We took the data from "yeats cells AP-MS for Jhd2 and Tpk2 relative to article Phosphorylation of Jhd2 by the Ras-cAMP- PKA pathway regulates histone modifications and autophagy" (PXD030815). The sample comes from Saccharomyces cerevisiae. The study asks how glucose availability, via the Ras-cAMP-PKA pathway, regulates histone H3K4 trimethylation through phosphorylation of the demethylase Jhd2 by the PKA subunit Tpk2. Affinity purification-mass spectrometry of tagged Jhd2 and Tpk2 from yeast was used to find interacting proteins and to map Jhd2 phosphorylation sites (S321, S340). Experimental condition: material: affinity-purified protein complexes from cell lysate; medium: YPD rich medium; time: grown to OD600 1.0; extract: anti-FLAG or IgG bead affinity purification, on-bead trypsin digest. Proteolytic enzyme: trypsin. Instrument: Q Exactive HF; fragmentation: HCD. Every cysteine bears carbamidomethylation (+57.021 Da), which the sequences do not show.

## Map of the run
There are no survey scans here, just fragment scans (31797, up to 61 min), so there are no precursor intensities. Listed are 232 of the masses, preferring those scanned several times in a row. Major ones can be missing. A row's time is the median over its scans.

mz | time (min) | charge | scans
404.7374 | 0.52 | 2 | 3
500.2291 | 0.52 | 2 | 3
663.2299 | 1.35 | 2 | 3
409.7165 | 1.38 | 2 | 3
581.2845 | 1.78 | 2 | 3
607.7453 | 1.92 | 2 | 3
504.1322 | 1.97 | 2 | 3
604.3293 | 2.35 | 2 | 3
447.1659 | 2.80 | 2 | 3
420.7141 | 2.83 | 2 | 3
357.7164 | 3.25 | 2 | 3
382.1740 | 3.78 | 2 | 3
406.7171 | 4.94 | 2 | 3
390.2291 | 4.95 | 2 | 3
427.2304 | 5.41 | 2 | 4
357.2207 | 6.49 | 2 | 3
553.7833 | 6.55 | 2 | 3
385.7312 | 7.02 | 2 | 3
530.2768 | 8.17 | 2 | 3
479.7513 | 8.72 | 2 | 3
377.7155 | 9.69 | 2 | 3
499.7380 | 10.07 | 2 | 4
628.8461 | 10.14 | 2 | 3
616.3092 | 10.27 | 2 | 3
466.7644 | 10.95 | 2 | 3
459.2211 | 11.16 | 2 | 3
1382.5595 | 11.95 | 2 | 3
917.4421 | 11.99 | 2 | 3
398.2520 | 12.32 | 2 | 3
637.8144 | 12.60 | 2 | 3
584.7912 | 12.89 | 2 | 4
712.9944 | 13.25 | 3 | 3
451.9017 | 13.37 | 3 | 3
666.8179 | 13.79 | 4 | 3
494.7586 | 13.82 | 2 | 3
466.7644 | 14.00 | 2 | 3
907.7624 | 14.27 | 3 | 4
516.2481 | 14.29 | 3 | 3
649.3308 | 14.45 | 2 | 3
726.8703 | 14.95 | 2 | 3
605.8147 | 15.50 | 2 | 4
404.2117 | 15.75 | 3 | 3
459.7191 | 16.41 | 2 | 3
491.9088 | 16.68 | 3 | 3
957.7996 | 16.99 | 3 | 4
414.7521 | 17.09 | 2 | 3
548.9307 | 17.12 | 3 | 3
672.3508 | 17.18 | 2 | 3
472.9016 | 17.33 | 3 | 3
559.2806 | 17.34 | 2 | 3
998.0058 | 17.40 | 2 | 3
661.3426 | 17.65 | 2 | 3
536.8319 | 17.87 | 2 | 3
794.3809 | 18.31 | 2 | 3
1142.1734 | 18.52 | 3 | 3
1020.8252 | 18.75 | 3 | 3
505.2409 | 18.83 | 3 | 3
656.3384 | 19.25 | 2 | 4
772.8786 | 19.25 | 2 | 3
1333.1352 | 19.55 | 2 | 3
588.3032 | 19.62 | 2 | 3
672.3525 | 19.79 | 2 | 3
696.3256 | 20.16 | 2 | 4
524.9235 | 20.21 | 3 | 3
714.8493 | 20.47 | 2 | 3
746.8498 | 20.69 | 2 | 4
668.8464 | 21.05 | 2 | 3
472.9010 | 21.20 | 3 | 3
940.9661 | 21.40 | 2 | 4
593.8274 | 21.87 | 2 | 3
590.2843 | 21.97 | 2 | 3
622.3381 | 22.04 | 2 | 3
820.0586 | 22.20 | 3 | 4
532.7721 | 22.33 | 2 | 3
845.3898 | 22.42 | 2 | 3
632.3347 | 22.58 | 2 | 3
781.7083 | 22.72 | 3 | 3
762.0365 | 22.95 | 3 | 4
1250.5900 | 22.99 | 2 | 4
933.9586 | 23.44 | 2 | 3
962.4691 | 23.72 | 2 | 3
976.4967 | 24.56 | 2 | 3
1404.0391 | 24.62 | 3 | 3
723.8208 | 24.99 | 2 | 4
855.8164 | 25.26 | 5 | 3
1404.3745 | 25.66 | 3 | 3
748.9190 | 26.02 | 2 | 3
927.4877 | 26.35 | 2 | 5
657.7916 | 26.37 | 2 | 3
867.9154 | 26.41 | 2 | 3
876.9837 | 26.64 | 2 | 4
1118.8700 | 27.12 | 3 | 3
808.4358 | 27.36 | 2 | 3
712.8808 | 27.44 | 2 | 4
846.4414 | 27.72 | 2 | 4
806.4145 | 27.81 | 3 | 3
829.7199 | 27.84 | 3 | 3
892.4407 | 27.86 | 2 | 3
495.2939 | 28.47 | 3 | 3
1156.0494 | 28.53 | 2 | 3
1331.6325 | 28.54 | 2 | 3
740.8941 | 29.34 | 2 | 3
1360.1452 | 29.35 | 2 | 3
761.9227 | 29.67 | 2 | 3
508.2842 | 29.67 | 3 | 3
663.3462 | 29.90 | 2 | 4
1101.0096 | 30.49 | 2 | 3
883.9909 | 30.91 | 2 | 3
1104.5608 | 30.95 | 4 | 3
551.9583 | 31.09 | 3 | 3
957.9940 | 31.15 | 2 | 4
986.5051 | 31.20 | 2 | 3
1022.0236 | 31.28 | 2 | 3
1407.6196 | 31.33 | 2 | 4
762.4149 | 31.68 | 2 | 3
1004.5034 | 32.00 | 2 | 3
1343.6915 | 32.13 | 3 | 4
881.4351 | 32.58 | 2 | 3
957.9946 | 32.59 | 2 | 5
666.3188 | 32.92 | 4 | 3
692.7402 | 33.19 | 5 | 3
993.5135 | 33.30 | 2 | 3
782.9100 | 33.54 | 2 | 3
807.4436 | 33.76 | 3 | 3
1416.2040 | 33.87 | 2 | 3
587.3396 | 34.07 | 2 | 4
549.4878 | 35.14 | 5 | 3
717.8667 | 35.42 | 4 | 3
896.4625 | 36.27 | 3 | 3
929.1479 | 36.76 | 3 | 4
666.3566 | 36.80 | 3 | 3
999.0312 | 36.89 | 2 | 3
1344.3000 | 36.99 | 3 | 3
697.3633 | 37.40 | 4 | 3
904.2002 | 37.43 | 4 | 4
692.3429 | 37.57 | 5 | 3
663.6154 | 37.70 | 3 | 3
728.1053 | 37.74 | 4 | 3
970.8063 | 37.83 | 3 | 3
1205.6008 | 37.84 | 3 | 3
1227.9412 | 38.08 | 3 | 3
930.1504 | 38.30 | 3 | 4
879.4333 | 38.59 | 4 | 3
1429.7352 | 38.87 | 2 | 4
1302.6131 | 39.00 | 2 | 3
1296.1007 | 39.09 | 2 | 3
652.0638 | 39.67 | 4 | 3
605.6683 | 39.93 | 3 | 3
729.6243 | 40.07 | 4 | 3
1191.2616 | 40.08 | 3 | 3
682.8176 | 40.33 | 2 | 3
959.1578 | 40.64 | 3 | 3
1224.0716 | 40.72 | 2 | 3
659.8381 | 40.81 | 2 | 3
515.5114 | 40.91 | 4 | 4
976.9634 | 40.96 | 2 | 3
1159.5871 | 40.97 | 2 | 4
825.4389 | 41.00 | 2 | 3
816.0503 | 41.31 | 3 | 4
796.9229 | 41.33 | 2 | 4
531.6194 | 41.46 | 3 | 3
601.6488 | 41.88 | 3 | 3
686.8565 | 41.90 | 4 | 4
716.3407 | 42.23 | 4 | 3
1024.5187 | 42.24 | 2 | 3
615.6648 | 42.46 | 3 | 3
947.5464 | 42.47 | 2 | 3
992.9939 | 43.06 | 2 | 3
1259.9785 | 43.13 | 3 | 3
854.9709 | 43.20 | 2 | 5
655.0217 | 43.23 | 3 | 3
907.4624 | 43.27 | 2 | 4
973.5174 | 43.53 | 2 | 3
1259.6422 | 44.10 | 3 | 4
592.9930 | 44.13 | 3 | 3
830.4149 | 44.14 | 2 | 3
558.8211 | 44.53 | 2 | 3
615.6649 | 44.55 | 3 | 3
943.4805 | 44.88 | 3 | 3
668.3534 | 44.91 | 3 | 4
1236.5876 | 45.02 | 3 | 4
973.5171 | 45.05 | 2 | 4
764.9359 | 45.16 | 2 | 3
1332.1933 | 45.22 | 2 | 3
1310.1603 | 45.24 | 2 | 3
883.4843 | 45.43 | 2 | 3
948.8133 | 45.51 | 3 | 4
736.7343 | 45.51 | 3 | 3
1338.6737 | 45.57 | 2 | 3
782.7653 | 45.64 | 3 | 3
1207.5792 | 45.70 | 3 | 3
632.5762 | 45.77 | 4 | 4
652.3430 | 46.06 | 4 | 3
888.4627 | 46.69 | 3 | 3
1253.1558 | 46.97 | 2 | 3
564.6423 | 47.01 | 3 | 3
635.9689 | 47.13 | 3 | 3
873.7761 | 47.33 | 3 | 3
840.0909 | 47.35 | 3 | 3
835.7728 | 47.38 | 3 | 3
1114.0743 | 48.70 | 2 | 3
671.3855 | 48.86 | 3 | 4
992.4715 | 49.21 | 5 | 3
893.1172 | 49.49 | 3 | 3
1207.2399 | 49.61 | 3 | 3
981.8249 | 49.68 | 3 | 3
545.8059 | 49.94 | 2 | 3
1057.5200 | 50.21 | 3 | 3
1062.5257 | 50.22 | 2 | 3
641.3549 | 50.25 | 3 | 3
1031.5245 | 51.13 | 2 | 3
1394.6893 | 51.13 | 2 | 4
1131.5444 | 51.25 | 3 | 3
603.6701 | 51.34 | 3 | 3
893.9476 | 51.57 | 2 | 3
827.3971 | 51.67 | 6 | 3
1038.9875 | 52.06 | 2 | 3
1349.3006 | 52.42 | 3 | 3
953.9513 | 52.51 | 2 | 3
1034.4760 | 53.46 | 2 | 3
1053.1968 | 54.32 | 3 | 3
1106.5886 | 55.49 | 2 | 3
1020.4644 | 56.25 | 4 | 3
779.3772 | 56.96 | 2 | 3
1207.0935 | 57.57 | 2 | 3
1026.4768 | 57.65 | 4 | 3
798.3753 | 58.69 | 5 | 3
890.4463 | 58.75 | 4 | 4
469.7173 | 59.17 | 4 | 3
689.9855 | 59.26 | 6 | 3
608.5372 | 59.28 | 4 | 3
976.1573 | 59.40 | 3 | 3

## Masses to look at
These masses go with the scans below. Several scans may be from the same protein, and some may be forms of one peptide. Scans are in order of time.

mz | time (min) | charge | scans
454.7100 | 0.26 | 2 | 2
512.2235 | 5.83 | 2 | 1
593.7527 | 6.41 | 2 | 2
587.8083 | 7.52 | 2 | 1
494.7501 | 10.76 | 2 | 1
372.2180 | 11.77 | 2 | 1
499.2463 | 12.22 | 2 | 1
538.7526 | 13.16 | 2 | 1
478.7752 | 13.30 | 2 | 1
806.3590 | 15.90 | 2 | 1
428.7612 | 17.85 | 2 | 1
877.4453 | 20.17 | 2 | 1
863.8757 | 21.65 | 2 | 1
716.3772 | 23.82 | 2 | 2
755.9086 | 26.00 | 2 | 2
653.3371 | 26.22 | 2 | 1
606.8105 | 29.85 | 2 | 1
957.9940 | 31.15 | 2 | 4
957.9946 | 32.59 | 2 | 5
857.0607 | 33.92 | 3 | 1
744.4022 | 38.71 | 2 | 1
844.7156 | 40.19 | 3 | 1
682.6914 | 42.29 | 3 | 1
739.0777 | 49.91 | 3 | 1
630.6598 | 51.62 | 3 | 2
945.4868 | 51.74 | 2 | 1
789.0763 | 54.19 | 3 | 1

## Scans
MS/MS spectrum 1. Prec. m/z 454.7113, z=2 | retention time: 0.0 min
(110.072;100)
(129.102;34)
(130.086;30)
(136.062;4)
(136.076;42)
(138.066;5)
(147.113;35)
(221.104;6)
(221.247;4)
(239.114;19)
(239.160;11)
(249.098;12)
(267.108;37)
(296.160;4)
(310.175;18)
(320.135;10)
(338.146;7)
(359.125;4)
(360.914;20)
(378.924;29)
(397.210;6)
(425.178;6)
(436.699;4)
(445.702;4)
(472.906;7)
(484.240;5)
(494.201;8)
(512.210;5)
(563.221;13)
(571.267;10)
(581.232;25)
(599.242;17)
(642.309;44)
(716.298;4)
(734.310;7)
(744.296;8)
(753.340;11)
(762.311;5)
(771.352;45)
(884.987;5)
Best candidate: HEASSSYK - high, 99%
From: Saccharopepsin (PEP4, P07267)
What each peak is:
110.072 → Imm-H
129.102 → y1-H2O+
130.086 → y1-NH3+
136.076 → Imm-Y
147.113 → y1+
239.114 → a2+
249.098 → b2-H2O+
267.108 → b2+
310.175 → y2+
320.135 → b3-H2O+
338.146 → b3+
397.210 → y3+
425.178 → b4+
445.702 → parent-H2O++
484.240 → y4+
494.201 → b5-H2O+
512.210 → b5+
571.267 → y5+
581.232 → b6-H2O+
599.242 → b6+
642.309 → y6+
734.310 → a7+
744.296 → b7-H2O+
753.340 → y7-H2O+
762.311 → b7+
771.352 → y7+

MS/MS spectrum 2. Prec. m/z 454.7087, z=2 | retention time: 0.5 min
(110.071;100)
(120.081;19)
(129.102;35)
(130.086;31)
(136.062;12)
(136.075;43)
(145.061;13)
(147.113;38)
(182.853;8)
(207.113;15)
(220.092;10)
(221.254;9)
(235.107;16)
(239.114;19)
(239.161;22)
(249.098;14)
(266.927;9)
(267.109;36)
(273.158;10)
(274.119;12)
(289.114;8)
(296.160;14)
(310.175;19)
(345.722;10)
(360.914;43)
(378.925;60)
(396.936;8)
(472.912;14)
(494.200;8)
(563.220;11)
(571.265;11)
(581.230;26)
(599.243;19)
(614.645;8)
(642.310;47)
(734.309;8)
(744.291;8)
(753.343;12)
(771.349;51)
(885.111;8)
The same precursor as scan 1. Recurring here: that scan's b2+, b6+, y1+, y2+, y5+, y6+ and y7+.
Best candidate: HEASSSYK - high, 99%
From: Saccharopepsin (PEP4, P07267)
What each peak is:
110.071 → Imm-H
129.102 → y1-H2O+
130.086 → y1-NH3+
136.075 → Imm-Y
147.113 → y1+
239.114 → a2+
249.098 → b2-H2O+
267.109 → b2+
310.175 → y2+
494.200 → b5-H2O+
571.265 → y5+
581.230 → b6-H2O+
599.243 → b6+
642.310 → y6+
744.291 → b7-H2O+
753.343 → y7-H2O+
771.349 → y7+

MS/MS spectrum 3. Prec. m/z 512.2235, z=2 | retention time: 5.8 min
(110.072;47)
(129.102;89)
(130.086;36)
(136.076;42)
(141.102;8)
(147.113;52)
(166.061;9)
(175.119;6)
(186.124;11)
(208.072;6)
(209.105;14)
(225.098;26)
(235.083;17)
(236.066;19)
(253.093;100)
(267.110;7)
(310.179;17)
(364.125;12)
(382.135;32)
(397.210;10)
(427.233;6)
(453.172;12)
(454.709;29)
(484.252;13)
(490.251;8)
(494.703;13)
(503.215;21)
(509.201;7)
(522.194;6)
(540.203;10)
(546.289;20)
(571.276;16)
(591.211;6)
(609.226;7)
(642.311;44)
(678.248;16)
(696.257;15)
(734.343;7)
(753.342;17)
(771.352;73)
Relative to scan 1, this peptide measures about 115.02 Da heavier. Recurring here: that scan's y1+, y2+, y3+, y5+, y6+ and y7+. Moved by the same mass: that scan's b2+ to 382.135 (b3+ here), b3+ to 453.172 (b4+ here), b4+ to 540.203 (b5+ here).
Best candidate: DHEASSSYK - high, 99%
From: Saccharopepsin (PEP4, P07267)
What each peak is:
110.072 → Imm-H
129.102 → y1-H2O+
130.086 → y1-NH3+
136.076 → Imm-Y
147.113 → y1+
225.098 → a2+
235.083 → b2-H2O+
253.093 → b2+
267.110 → internal HE
310.179 → y2+
364.125 → b3-H2O+
382.135 → b3+
397.210 → y3+
453.172 → b4+
454.709 → y8++
503.215 → parent-H2O++
522.194 → b5-H2O+
540.203 → b5+
571.276 → y5+
609.226 → b6-H2O+
642.311 → y6+
696.257 → b7-H2O+
753.342 → y7-H2O+
771.352 → y7+

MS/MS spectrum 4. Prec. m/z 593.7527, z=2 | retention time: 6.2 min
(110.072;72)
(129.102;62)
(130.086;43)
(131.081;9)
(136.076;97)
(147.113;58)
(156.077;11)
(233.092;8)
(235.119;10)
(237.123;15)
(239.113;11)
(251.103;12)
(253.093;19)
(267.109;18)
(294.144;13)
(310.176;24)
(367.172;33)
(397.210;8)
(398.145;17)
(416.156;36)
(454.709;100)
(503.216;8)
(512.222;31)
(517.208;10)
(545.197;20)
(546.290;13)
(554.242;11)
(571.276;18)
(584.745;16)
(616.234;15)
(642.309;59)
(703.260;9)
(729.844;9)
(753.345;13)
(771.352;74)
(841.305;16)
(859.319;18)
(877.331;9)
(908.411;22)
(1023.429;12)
Against scan 3, this peptide measures about 163.06 Da heavier. The peaks in common include that scan's y1+, y2+, y3+, y5+, y6+, y7+ and y8++. Shifted by that mass: scan 3's b2+ to 416.156 (b3+ here), b3+ to 545.197 (b4+ here), b4+ to 616.234 (b5+ here).
Best candidate: YDHEASSSYK - high, 99%
From: Saccharopepsin (PEP4, P07267)
What each peak is:
110.072 → Imm-H
129.102 → y1-H2O+
130.086 → y1-NH3+
136.076 → Imm-Y
147.113 → y1+
239.113 → internal HE-CO
251.103 → a2+
253.093 → internal DH
267.109 → internal HE
310.176 → y2+
397.210 → y3+
398.145 → b3-H2O+
416.156 → b3+
454.709 → y8++
503.216 → y9-H2O++
512.222 → y9++
545.197 → b4+
554.242 → y5-NH3+
571.276 → y5+
584.745 → parent-H2O++
616.234 → b5+
642.309 → y6+
753.345 → y7-H2O+
771.352 → y7+
859.319 → b8-H2O+
877.331 → b8+
908.411 → y8+
1023.429 → y9+

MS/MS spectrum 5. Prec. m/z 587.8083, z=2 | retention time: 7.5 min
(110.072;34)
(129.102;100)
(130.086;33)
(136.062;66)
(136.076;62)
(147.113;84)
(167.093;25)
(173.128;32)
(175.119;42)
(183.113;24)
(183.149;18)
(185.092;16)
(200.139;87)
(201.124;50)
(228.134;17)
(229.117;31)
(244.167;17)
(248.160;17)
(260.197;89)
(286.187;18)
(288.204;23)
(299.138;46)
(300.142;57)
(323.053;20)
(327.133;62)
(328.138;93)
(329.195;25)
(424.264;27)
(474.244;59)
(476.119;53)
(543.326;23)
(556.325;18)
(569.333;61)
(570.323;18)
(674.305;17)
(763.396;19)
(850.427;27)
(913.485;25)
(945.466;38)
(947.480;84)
Best candidate: NLPSTNQVSSK - fairly high, 85%; anything else - very low, 15%
From: Pescadillo homolog (NOP7, P53261)
What each peak is:
129.102 → y1-H2O+
130.086 → y1-NH3+
147.113 → y1+
200.139 → a2+
228.134 → b2+
474.244 → y9++
763.396 → y7+
850.427 → y8+
947.480 → y9+

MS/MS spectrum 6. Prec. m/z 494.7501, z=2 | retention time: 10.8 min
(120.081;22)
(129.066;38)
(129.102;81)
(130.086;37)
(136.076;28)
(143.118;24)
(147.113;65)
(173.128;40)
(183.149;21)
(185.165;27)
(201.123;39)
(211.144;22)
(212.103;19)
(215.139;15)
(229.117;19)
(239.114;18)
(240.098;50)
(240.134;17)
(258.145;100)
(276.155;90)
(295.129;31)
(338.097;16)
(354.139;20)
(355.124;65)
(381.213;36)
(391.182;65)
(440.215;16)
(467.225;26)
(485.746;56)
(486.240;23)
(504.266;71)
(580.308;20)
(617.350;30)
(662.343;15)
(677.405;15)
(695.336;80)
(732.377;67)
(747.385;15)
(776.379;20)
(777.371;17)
Best candidate: QQDLLDEK - high, 99%
From: Saccharopepsin (PEP4, P07267)
What each peak is:
129.102 → y1-H2O+
130.086 → y1-NH3+
147.113 → y1+
201.123 → internal DL-CO
229.117 → internal DL
239.114 → b2-H2O+
240.098 → b2-NH3+
258.145 → y2-H2O+
276.155 → y2+
354.139 → b3-H2O+
355.124 → b3-NH3+
391.182 → y3+
467.225 → b4-H2O+
485.746 → parent-H2O++
486.240 → parent-NH3++
504.266 → y4+
580.308 → b5-H2O+
617.350 → y5+
695.336 → b6-H2O+
732.377 → y6+

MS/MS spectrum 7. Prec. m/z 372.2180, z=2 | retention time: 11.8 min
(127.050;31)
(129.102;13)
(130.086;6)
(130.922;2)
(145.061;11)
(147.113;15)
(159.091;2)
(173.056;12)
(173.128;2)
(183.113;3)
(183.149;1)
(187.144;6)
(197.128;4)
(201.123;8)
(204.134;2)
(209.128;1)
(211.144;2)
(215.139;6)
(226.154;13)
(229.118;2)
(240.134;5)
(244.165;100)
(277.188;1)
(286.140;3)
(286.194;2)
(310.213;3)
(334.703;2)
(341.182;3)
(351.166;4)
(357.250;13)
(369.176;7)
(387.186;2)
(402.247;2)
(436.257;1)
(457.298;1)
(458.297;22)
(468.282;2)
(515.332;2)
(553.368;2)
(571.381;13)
Best candidate: GDLTIPK - high, 98%
From: Saccharopepsin (PEP4, P07267)
What each peak is:
129.102 → y1-H2O+
130.086 → y1-NH3+
145.061 → a2+
147.113 → y1+
173.056 → b2+
183.149 → internal IP-CO
187.144 → internal LT-CO
197.128 → internal LT-H2O
201.123 → internal DL-CO
211.144 → internal IP
215.139 → internal LT
226.154 → y2-H2O+
229.118 → internal DL
244.165 → y2+
277.188 → y5-H2O++
286.140 → b3+
286.194 → y5++
334.703 → y6-H2O++
357.250 → y3+
369.176 → b4-H2O+
387.186 → b4+
458.297 → y4+
553.368 → y5-H2O+
571.381 → y5+

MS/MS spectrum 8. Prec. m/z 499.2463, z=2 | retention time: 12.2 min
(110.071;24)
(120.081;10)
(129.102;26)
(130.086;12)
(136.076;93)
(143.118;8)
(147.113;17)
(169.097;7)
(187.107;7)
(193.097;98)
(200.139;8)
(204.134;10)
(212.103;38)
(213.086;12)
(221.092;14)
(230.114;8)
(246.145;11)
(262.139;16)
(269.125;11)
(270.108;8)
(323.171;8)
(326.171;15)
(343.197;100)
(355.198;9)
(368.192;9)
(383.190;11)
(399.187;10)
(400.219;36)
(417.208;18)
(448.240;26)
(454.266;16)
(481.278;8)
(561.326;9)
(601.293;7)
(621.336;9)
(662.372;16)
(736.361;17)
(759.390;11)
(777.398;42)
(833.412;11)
Best candidate: GYDTISVDK - high, 99%
From: Saccharopepsin (PEP4, P07267)
What each peak is:
129.102 → y1-H2O+
130.086 → y1-NH3+
136.076 → Imm-Y
147.113 → y1+
169.097 → internal SV-H2O
187.107 → internal SV
193.097 → a2+
221.092 → b2+
262.139 → y2+
343.197 → y3-H2O+
448.240 → y4+
561.326 → y5+
662.372 → y6+
759.390 → y7-H2O+
777.398 → y7+

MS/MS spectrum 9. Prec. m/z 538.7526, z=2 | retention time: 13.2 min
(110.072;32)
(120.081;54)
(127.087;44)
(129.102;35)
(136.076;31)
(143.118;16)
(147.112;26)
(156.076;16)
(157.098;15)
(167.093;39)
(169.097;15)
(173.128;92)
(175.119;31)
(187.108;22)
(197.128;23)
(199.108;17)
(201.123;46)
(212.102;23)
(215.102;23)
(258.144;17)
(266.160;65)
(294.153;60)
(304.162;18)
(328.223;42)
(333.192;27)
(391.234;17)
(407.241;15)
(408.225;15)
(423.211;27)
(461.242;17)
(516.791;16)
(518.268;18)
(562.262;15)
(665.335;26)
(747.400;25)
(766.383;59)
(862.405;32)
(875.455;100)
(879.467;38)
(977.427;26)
Best candidate: VDSNVNDWK - fairly high, 85%; anything else - very low, 15%
From: [NU+] prion formation protein 1 (NEW1, Q08972)
What each peak is:
129.102 → y1-H2O+
147.112 → y1+
187.108 → a2+
215.102 → b2+
333.192 → y2+
562.262 → y4+
862.405 → y7+
977.427 → y8+

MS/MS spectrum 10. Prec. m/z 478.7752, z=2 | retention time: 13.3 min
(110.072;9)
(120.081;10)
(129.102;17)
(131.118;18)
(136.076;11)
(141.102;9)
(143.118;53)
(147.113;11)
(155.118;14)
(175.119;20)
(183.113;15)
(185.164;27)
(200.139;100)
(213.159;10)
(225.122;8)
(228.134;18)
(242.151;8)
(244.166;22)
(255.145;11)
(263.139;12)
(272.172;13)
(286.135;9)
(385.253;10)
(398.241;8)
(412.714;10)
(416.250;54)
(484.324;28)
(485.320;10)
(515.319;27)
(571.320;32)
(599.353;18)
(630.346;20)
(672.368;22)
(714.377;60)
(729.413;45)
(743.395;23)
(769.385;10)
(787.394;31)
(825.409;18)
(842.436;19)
Best candidate: NIVDVPTAK - high, 99%
From: Bifunctional purine biosynthesis protein ADE17 (ADE17, P38009)
What each peak is:
129.102 → y1-H2O+
147.113 → y1+
200.139 → a2+
228.134 → b2+
398.241 → y4-H2O+
416.250 → y4+
515.319 → y5+
630.346 → y6+
729.413 → y7+

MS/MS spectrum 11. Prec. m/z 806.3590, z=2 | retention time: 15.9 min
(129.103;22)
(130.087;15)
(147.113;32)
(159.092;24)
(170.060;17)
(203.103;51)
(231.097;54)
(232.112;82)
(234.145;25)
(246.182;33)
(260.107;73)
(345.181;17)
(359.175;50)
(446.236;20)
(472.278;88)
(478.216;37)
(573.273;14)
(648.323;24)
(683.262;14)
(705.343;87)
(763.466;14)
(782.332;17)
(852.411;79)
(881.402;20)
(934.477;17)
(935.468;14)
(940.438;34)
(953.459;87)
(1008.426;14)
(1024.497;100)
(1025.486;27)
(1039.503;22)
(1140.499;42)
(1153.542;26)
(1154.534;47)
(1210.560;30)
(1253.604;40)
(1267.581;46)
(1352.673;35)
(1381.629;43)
Best candidate: TENGGEATFGGIDESK - high, 99%
From: Saccharopepsin (PEP4, P07267)
What each peak is:
129.103 → y1-H2O+
130.087 → y1-NH3+
147.113 → y1+
203.103 → a2+
231.097 → b2+
234.145 → y2+
345.181 → y3-H2O+
478.216 → y4+
648.323 → y6+
705.343 → y7+
852.411 → y8+
953.459 → y9+
1024.497 → y10+
1153.542 → y11+
1210.560 → y12+
1267.581 → y13+
1381.629 → y14+

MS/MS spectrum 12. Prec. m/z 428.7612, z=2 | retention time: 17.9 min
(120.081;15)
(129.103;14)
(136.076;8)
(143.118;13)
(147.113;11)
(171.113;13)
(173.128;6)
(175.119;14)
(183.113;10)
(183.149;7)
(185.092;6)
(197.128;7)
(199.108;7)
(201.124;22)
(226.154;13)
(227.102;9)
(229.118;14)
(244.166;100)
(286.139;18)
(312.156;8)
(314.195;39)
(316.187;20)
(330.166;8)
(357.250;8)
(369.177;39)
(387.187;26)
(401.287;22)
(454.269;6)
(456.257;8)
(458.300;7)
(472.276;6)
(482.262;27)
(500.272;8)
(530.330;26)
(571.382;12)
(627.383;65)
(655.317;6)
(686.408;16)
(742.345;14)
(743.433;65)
Relative to scan 7, the neutral mass is about 113.09 Da heavier. Shared peaks include that scan's y1+, y2+, y3+, y4+ and y5+. Moved by the same mass: that scan's b2+ to 286.139 (b3+ here), b4+ to 500.272 (b5+ here).
Best candidate: IGDLTIPK - high, 99%
From: Saccharopepsin (PEP4, P07267)
What each peak is:
129.103 → y1-H2O+
143.118 → a2+
147.113 → y1+
171.113 → b2+
201.124 → internal DL-CO
226.154 → y2-H2O+
229.118 → internal DL
244.166 → y2+
286.139 → b3+
312.156 → internal DLT-H2O
330.166 → internal DLT
357.250 → y3+
387.187 → internal GDLT
458.300 → y4+
472.276 → a5+
482.262 → b5-H2O+
500.272 → b5+
571.382 → y5+
686.408 → y6+
743.433 → y7+

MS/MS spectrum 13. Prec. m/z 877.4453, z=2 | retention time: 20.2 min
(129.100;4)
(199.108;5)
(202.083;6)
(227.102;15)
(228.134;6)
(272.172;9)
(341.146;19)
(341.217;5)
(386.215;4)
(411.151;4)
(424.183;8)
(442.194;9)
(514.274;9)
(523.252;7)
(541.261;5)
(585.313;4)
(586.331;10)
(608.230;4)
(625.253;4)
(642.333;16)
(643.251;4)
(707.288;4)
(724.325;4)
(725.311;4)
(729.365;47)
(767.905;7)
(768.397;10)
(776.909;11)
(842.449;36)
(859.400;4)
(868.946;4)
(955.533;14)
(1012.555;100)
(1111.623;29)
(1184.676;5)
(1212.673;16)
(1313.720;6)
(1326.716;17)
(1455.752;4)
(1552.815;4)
Best candidate: SNPENTVGLISGAGANPR - high, 99%
From: 26S proteasome regulatory subunit RPN10 (RPN10, P38886)
What each peak is:
199.108 → internal PE-CO
202.083 → b2+
227.102 → internal PE
272.172 → y2+
341.146 → internal NPE
386.215 → y3+
411.151 → b4-NH3+
442.194 → internal PENT
514.274 → y5+
541.261 → internal PENTV
585.313 → y6+
625.253 → b6-H2O+
642.333 → y7+
724.325 → b7-H2O+
725.311 → b7-NH3+
729.365 → y8+
767.905 → y16-H2O++
768.397 → y16-NH3++
776.909 → y16++
842.449 → y9+
955.533 → y10+
1012.555 → y11+
1111.623 → y12+
1212.673 → y13+
1326.716 → y14+
1455.752 → y15+
1552.815 → y16+

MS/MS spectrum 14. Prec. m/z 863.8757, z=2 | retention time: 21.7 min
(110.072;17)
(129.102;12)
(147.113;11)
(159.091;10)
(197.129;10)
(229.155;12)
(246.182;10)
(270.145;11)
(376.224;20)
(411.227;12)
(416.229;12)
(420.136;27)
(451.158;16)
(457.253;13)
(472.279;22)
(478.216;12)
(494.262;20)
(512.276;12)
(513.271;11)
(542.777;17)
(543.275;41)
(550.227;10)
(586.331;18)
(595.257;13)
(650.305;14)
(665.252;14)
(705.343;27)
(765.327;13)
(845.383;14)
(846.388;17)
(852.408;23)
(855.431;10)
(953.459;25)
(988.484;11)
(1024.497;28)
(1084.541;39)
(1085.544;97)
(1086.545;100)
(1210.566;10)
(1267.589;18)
Against scan 11, the neutral mass is about 115.03 Da heavier. Recurring here: scan 11's y1+, y4+, y7+, y8+, y9+, y10+, y12+ and y13+.
Best candidate: DTENGGEATFGGIDESK - high, 99%
From: Saccharopepsin (PEP4, P07267)
What each peak is:
129.102 → y1-H2O+
147.113 → y1+
478.216 → y4+
705.343 → y7+
852.408 → y8+
953.459 → y9+
1024.497 → y10+
1210.566 → y12+
1267.589 → y13+

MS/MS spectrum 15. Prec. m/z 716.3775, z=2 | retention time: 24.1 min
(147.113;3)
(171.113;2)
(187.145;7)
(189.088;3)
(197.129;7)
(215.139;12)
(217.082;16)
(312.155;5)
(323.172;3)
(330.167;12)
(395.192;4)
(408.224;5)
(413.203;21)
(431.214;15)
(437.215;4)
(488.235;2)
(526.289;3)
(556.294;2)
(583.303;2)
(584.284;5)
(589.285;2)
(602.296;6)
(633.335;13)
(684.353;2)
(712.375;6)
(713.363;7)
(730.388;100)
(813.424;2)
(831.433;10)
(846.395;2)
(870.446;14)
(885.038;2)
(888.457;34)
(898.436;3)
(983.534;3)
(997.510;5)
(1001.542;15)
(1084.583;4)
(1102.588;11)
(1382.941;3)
Best candidate: TDITLGTPPQNFK - high, 99%
From: Saccharopepsin (PEP4, P07267)
What each peak is:
147.113 → y1+
171.113 → internal LG
187.145 → internal IT-CO
189.088 → a2+
197.129 → internal IT-H2O
215.139 → internal IT
217.082 → b2+
312.155 → b3-H2O+
323.172 → internal PPQ
330.167 → b3+
408.224 → y3+
413.203 → b4-H2O+
431.214 → b4+
437.215 → internal PPQN
526.289 → b5-H2O+
583.303 → b6-H2O+
584.284 → internal PPQNF
633.335 → y5+
684.353 → b7-H2O+
713.363 → y6-NH3+
730.388 → y6+
813.424 → y7-H2O+
831.433 → y7+
870.446 → y8-H2O+
888.457 → y8+
983.534 → y9-H2O+
1001.542 → y9+
1084.583 → y10-H2O+
1102.588 → y10+

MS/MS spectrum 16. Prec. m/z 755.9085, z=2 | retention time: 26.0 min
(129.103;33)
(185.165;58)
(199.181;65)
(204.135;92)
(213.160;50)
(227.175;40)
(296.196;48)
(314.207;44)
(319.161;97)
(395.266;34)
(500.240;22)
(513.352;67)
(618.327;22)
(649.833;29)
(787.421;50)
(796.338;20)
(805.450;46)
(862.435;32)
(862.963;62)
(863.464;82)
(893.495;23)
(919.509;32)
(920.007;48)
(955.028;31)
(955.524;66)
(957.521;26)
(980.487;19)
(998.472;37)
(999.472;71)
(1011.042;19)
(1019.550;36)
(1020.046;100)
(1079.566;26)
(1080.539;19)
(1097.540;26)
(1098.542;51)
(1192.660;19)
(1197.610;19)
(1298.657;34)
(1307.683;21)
Best candidate: SPAGAAVGIPLSDVEK - very low, 30%; SPAGAAVGLPLSDVEK - very low, 30%; anything else - low, 40%
From: Bifunctional purine biosynthesis protein ADE17 (ADE17, P38009), if the peptide is right
What each peak is for the first candidate:
129.103 → y1-H2O+
787.421 → y7+
957.521 → y9+

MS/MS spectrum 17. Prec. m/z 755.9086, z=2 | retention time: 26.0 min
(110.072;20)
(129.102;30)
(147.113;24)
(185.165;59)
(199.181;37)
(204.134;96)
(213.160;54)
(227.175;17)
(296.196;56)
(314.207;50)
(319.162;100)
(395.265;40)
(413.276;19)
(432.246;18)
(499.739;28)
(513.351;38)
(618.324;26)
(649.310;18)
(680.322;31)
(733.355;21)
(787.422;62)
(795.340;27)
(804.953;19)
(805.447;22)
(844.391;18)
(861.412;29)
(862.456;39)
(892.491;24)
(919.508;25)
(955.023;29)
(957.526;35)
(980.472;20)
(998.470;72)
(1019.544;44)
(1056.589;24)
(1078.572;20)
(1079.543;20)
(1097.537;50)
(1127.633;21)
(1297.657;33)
Best candidate: SPAGAAVGIPLSDVEK - low, 45%; SPAGAAVGLPLSDVEK - low, 45%
From: Bifunctional purine biosynthesis protein ADE17 (ADE17, P38009)
What each peak is for the first candidate:
129.102 → y1-H2O+
147.113 → y1+
787.422 → y7+
957.526 → y9+
1056.589 → y10+
1127.633 → y11+

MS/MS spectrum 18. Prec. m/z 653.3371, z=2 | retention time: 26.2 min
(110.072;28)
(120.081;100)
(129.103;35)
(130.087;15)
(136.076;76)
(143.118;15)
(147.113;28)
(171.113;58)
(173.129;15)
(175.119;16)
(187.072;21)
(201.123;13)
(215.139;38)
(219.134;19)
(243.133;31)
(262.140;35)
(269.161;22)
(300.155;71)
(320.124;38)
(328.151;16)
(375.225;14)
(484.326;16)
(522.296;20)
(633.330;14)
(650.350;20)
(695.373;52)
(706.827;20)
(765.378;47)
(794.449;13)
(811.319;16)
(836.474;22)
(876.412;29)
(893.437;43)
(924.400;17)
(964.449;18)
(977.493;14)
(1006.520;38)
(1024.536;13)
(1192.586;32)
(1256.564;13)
Best candidate: LGELQDQFIDK - high, 99%
From: Sphingolipid long chain base-responsive protein LSP1 (LSP1, Q12230)
What each peak is:
120.081 → Imm-F
129.103 → y1-H2O+
130.087 → y1-NH3+
143.118 → a2+
147.113 → y1+
171.113 → b2+
187.072 → internal GE
215.139 → internal EL-CO
243.133 → internal EL
262.140 → y2+
300.155 → b3+
375.225 → y3+
522.296 → y4+
633.330 → y5-NH3+
650.350 → y5+
765.378 → y6+
876.412 → y7-NH3+
893.437 → y7+
1006.520 → y8+
1192.586 → y10+

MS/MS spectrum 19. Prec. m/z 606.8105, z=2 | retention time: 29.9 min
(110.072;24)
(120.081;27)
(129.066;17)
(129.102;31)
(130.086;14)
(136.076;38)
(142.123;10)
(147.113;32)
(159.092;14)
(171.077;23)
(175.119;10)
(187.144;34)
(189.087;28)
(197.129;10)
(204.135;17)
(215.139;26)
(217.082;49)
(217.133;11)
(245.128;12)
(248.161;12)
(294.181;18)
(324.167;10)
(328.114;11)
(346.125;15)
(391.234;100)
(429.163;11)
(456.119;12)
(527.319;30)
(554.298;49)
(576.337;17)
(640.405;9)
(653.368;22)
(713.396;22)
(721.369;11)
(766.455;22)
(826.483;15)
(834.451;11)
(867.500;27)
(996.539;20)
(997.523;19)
Best candidate: TDETLVYPFK - high, 99%
From: Pentafunctional AROM polypeptide (ARO1, P08566)
What each peak is:
120.081 → Imm-F
129.102 → y1-H2O+
130.086 → y1-NH3+
136.076 → Imm-Y
147.113 → y1+
187.144 → internal TL-CO
189.087 → a2+
197.129 → internal TL-H2O
215.139 → internal TL
217.082 → b2+
217.133 → internal PF-CO
245.128 → internal PF
294.181 → y2+
328.114 → b3-H2O+
346.125 → b3+
391.234 → y3+
429.163 → b4-H2O+
554.298 → y4+
653.368 → y5+
766.455 → y6+
867.500 → y7+
996.539 → y8+

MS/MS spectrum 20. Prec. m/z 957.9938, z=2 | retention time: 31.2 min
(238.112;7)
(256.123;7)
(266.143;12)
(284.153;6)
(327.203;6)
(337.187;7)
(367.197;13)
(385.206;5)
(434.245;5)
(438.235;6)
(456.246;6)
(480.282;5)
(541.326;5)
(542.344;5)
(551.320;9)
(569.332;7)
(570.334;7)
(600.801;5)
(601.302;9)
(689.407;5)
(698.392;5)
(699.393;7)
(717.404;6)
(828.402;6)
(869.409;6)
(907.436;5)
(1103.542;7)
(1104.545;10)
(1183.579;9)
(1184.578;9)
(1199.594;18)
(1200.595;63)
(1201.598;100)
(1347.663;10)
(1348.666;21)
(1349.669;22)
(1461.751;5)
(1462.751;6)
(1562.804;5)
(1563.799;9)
Best candidate: AAGKTTISKWCASALGYK via the M+2 peak - medium, 70%; anything else - very low, 30%
From: Pentafunctional AROM polypeptide (ARO1, P08566), if the peptide is right
What each peak is:
367.197 → y3+
480.282 → y4+
551.320 → y5+
869.409 → y8+
1183.579 → y10+
1184.578 → y10+ M+1

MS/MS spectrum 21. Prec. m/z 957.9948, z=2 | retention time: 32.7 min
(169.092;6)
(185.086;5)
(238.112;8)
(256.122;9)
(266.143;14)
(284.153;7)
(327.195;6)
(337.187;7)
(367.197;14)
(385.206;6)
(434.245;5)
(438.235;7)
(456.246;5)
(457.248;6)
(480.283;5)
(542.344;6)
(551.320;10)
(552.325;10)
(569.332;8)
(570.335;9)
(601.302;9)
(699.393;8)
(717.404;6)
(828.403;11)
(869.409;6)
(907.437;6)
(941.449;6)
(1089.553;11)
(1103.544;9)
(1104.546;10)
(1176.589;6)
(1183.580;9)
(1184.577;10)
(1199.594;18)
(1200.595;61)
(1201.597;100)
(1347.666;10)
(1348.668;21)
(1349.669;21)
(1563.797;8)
Best candidate: AAGKTTISKWCASALGYK via the M+2 peak - medium, 70%; anything else - very low, 30%
From: Pentafunctional AROM polypeptide (ARO1, P08566), if the peptide is right
What each peak is:
367.197 → y3+
480.283 → y4+
551.320 → y5+
552.325 → y5+ M+1
869.409 → y8+
1183.580 → y10+
1184.577 → y10+ M+1

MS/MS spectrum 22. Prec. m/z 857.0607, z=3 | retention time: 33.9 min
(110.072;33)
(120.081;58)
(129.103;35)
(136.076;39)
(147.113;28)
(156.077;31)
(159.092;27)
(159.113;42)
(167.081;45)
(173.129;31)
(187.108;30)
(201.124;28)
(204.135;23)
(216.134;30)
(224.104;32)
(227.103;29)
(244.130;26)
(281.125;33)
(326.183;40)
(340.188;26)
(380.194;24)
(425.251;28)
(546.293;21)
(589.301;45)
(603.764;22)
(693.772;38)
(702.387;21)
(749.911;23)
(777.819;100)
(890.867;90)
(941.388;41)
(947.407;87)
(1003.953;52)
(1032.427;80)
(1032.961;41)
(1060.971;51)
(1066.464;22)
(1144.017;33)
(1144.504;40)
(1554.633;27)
Best candidate: unidentified

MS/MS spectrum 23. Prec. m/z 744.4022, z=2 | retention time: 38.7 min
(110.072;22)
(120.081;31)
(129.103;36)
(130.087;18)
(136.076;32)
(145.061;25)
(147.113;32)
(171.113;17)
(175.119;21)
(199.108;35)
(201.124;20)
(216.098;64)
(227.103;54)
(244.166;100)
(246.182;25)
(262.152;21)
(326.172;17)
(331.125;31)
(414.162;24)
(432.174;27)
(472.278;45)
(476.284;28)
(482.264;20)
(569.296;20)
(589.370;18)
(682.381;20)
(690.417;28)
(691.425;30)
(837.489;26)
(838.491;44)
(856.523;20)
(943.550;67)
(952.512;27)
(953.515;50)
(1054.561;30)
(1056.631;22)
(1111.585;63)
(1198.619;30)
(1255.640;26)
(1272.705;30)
Best candidate: SQDTLSIGDLTIPK - high, 99%
From: Saccharopepsin (PEP4, P07267)
What each peak is:
129.103 → y1-H2O+
130.087 → y1-NH3+
147.113 → y1+
171.113 → internal IG
201.124 → internal LS
216.098 → b2+
244.166 → y2+
331.125 → b3+
414.162 → b4-H2O+
432.174 → b4+
472.278 → y9++
856.523 → y8+
943.550 → y9+
1056.631 → y10+
1272.705 → y12+

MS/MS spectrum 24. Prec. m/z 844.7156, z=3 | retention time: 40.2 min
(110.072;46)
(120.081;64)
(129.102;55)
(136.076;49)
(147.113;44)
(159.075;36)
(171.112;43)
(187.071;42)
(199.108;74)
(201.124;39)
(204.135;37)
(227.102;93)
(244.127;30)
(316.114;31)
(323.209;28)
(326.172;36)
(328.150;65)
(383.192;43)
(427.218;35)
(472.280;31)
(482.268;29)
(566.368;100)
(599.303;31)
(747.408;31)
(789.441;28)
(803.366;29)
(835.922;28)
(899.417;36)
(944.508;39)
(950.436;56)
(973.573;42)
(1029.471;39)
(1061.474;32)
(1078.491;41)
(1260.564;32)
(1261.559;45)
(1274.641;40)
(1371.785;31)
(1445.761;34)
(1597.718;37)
Best candidate: GESNSPYSIYDQLQFDQEHFK - fairly high, 90%
From: Glycogen debranching enzyme (GDB1, Q06625)
What each peak is:
110.072 → Imm-H
120.081 → Imm-F
129.102 → y1-H2O+
136.076 → Imm-Y
147.113 → y1+
159.075 → a2+
187.071 → b2+
803.366 → y6+
899.417 → y14++
950.436 → y7+
1029.471 → y16++
1061.474 → y8-NH3+
1078.491 → y8+
1597.718 → y12+

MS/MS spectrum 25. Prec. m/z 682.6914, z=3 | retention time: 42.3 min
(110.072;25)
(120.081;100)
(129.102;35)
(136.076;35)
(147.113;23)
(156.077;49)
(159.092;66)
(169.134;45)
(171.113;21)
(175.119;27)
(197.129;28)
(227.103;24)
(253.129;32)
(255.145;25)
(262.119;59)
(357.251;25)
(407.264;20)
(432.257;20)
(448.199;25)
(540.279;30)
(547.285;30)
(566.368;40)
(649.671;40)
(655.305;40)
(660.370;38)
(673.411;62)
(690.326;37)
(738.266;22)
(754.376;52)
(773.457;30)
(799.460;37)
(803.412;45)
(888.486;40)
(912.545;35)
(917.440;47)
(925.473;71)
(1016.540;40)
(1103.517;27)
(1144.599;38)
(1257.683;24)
Best candidate: VPPFYNAIQQDLLDEKR - high, 99%
From: Saccharopepsin (PEP4, P07267)
What each peak is:
120.081 → Imm-F
136.076 → Imm-Y
169.134 → a2+
175.119 → y1+
197.129 → b2+
432.257 → y3+
547.285 → y4+
649.671 → y16+++
660.370 → y5+
690.326 → internal PPFYNA
773.457 → y6+
803.412 → y13++
888.486 → y7+
925.473 → y15++
1016.540 → y8+
1144.599 → y9+
1257.683 → y10+

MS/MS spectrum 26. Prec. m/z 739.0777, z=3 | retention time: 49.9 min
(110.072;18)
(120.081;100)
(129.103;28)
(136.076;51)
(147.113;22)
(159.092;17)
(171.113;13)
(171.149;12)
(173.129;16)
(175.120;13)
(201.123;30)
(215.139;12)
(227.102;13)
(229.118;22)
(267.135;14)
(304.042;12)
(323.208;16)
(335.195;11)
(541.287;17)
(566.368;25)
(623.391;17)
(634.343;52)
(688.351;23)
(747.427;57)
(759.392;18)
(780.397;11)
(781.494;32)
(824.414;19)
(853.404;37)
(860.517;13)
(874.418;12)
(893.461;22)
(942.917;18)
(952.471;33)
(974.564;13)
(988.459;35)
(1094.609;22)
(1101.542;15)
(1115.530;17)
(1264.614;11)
Best candidate: KPLIESLPSEFNIIGIESTK - fairly high, 90%
From: Pentafunctional AROM polypeptide (ARO1, P08566)
What each peak is:
120.081 → Imm-F
129.103 → y1-H2O+
147.113 → y1+
159.092 → y3-H2O++
335.195 → y3+
634.343 → y6+
747.427 → y7+
781.494 → b7+
860.517 → y8+
974.564 → y9+
1094.609 → b10+

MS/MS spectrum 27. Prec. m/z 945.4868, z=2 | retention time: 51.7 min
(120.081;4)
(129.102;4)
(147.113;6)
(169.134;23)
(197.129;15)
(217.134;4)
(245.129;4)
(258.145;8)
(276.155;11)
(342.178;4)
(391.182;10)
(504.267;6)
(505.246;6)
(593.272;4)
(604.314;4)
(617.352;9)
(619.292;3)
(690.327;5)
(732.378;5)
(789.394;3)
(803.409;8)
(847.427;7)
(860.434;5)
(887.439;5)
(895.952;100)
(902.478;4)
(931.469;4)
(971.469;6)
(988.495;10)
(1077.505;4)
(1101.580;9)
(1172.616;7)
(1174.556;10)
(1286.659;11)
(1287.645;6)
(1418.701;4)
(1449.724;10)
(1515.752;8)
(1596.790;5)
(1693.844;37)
Relative to scan 25, the neutral mass is about 156.09 Da lighter. Shared peaks include scan 25's b2+. Shifted by that mass: scan 25's y3+ to 276.155 (y2+ here), y4+ to 391.182 (y3+ here), y5+ to 504.267 (y4+ here), y6+ to 617.352 (y5+ here), y7+ to 732.378 (y6+ here).
Best candidate: VPPFYNAIQQDLLDEK - high, 99%
From: Saccharopepsin (PEP4, P07267)
What each peak is:
120.081 → Imm-F
129.102 → y1-H2O+
147.113 → y1+
169.134 → a2+
197.129 → b2+
217.134 → internal PF-CO
245.129 → internal PF
258.145 → y2-H2O+
276.155 → y2+
391.182 → y3+
504.267 → y4+
505.246 → internal PPFY
593.272 → internal PFYNA
604.314 → b5+
617.352 → y5+
619.292 → internal PPFYN
690.327 → internal PPFYNA
732.378 → y6+
789.394 → b7+
847.427 → y14++
860.434 → y7+
887.439 → y15-NH3++
895.952 → y15++
902.478 → b8+
971.469 → y8-NH3+
988.495 → y8+
1101.580 → y9+
1172.616 → y10+
1286.659 → y11+
1449.724 → y12+
1596.790 → y13+
1693.844 → y14+

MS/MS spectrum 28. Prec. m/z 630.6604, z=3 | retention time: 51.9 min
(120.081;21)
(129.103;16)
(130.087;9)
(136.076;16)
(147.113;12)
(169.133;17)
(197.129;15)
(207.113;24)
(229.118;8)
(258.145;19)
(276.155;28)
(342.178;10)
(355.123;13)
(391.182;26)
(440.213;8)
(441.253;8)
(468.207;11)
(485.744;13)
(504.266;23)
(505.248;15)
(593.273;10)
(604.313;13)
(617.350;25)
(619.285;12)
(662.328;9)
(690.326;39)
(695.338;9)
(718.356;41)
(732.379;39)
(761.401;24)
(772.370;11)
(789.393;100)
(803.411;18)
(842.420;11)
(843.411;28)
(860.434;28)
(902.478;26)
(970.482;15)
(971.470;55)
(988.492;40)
The same neutral mass as scan 27, in a different charge state and at about the same time. The peaks in common include scan 27's y1+, y2+, y3+, y4+, y5+, y6+, y7+ and y8+.
Best candidate: VPPFYNAIQQDLLDEK - high, 99%
From: Saccharopepsin (PEP4, P07267)
What each peak is:
120.081 → Imm-F
129.103 → y1-H2O+
130.087 → y1-NH3+
136.076 → Imm-Y
147.113 → y1+
169.133 → a2+
197.129 → b2+
229.118 → internal DL
258.145 → y2-H2O+
276.155 → y2+
391.182 → y3+
441.253 → b4+
485.744 → y8-H2O++
504.266 → y4+
505.248 → internal PPFY
593.273 → internal PFYNA
604.313 → b5+
617.350 → y5+
619.285 → internal PPFYN
690.326 → internal PPFYNA
718.356 → b6+
732.379 → y6+
761.401 → a7+
772.370 → b7-NH3+
789.393 → b7+
842.420 → y7-H2O+
843.411 → y7-NH3+
860.434 → y7+
902.478 → b8+
970.482 → y8-H2O+
971.470 → y8-NH3+
988.492 → y8+

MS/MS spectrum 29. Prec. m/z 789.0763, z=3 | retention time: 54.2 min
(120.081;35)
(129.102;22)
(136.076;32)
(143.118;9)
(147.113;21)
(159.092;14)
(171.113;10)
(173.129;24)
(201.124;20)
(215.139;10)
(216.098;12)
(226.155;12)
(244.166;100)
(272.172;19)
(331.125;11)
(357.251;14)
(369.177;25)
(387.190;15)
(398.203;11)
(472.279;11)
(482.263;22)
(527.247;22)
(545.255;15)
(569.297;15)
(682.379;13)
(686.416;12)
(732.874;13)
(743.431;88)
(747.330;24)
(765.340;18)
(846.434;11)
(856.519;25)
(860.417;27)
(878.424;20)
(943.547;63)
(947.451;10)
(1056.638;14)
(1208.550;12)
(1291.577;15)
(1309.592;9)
Against scan 23, the neutral mass is about 877.42 Da heavier. Recurring here: scan 23's y1+, y2+, y8+, y9+, y9++ and y10+. Moved by the same mass: that scan's b3+ to 1208.550 (b12+ here), b4+ to 1309.592 (b13+ here).
Best candidate: GTGSLEGYISQDTLSIGDLTIPK - high, 99%
From: Saccharopepsin (PEP4, P07267)
What each peak is:
129.102 → y1-H2O+
136.076 → Imm-Y
143.118 → internal IG-CO
147.113 → y1+
171.113 → internal IG
173.129 → internal SL-CO
201.124 → internal SL
215.139 → internal TL
216.098 → b3+
226.155 → y2-H2O+
244.166 → y2+
331.125 → internal SQD
357.251 → y3+
387.190 → internal GSLE
398.203 → b5-H2O+
472.279 → y9++
527.247 → b6-H2O+
545.255 → b6+
686.416 → y6+
743.431 → y7+
747.330 → b8-H2O+
765.340 → b8+
856.519 → y8+
860.417 → b9-H2O+
878.424 → b9+
943.547 → y9+
947.451 → b10-H2O+
1056.638 → y10+
1208.550 → b12+
1291.577 → b13-H2O+
1309.592 → b13+

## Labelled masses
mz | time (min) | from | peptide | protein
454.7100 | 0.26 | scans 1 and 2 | HEASSSYK | PEP4
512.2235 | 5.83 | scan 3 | DHEASSSYK | PEP4
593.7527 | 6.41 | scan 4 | YDHEASSSYK | PEP4
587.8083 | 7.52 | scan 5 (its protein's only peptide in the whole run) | NLPSTNQVSSK | NOP7 (rests on one peptide)
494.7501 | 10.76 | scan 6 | QQDLLDEK | PEP4
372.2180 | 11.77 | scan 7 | GDLTIPK | PEP4
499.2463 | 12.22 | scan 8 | GYDTISVDK | PEP4
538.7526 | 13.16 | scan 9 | VDSNVNDWK | NEW1
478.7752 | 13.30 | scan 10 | NIVDVPTAK | ADE17
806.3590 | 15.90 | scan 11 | TENGGEATFGGIDESK | PEP4
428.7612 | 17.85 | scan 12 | IGDLTIPK | PEP4
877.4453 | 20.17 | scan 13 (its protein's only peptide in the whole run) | SNPENTVGLISGAGANPR | RPN10 (rests on one peptide)
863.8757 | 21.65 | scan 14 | DTENGGEATFGGIDESK | PEP4
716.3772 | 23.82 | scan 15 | TDITLGTPPQNFK | PEP4
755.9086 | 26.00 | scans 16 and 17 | SPAGAAVGIPLSDVEK (I or L uncertain) | ADE17
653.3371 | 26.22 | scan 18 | LGELQDQFIDK | LSP1
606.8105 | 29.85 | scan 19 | TDETLVYPFK | ARO1
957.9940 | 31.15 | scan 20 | AAGKTTISKWCASALGYK via the M+2 peak (uncertain) | ARO1, if the peptide is right
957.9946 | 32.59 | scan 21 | AAGKTTISKWCASALGYK via the M+2 peak (uncertain) | ARO1, if the peptide is right
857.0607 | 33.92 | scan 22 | unknown | -
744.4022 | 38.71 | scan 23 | SQDTLSIGDLTIPK | PEP4
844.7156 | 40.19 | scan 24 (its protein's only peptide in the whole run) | GESNSPYSIYDQLQFDQEHFK | GDB1 (rests on one peptide)
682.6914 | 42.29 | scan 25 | VPPFYNAIQQDLLDEKR | PEP4
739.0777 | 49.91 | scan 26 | KPLIESLPSEFNIIGIESTK | ARO1
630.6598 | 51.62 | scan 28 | VPPFYNAIQQDLLDEK | PEP4
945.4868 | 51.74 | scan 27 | VPPFYNAIQQDLLDEK | PEP4
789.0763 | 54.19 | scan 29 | GTGSLEGYISQDTLSIGDLTIPK | PEP4

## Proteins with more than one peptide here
- Scans 1, 2, 3, 4, 6, 7, 8, 11, 12, 14, 15, 23, 25, 27, 28 and 29: 14 peptides of Saccharopepsin (PEP4, P07267). These scans cover residues 93-105, 133-142, 153-175, 201-209, 211-227 and 238-254 of its 405 residues.
- Scans 10 and 17: 2 peptides of Bifunctional purine biosynthesis protein ADE17 (ADE17, P38009). These scans cover residues 269-284 and 322-330 of its 592 residues. Scan 16 may belong here too.
- Scans 19 and 26: 2 peptides of Pentafunctional AROM polypeptide (ARO1, P08566). These scans cover residues 400-409 and 1464-1483 of its 1588 residues. Scans 20 and 21 may belong here too.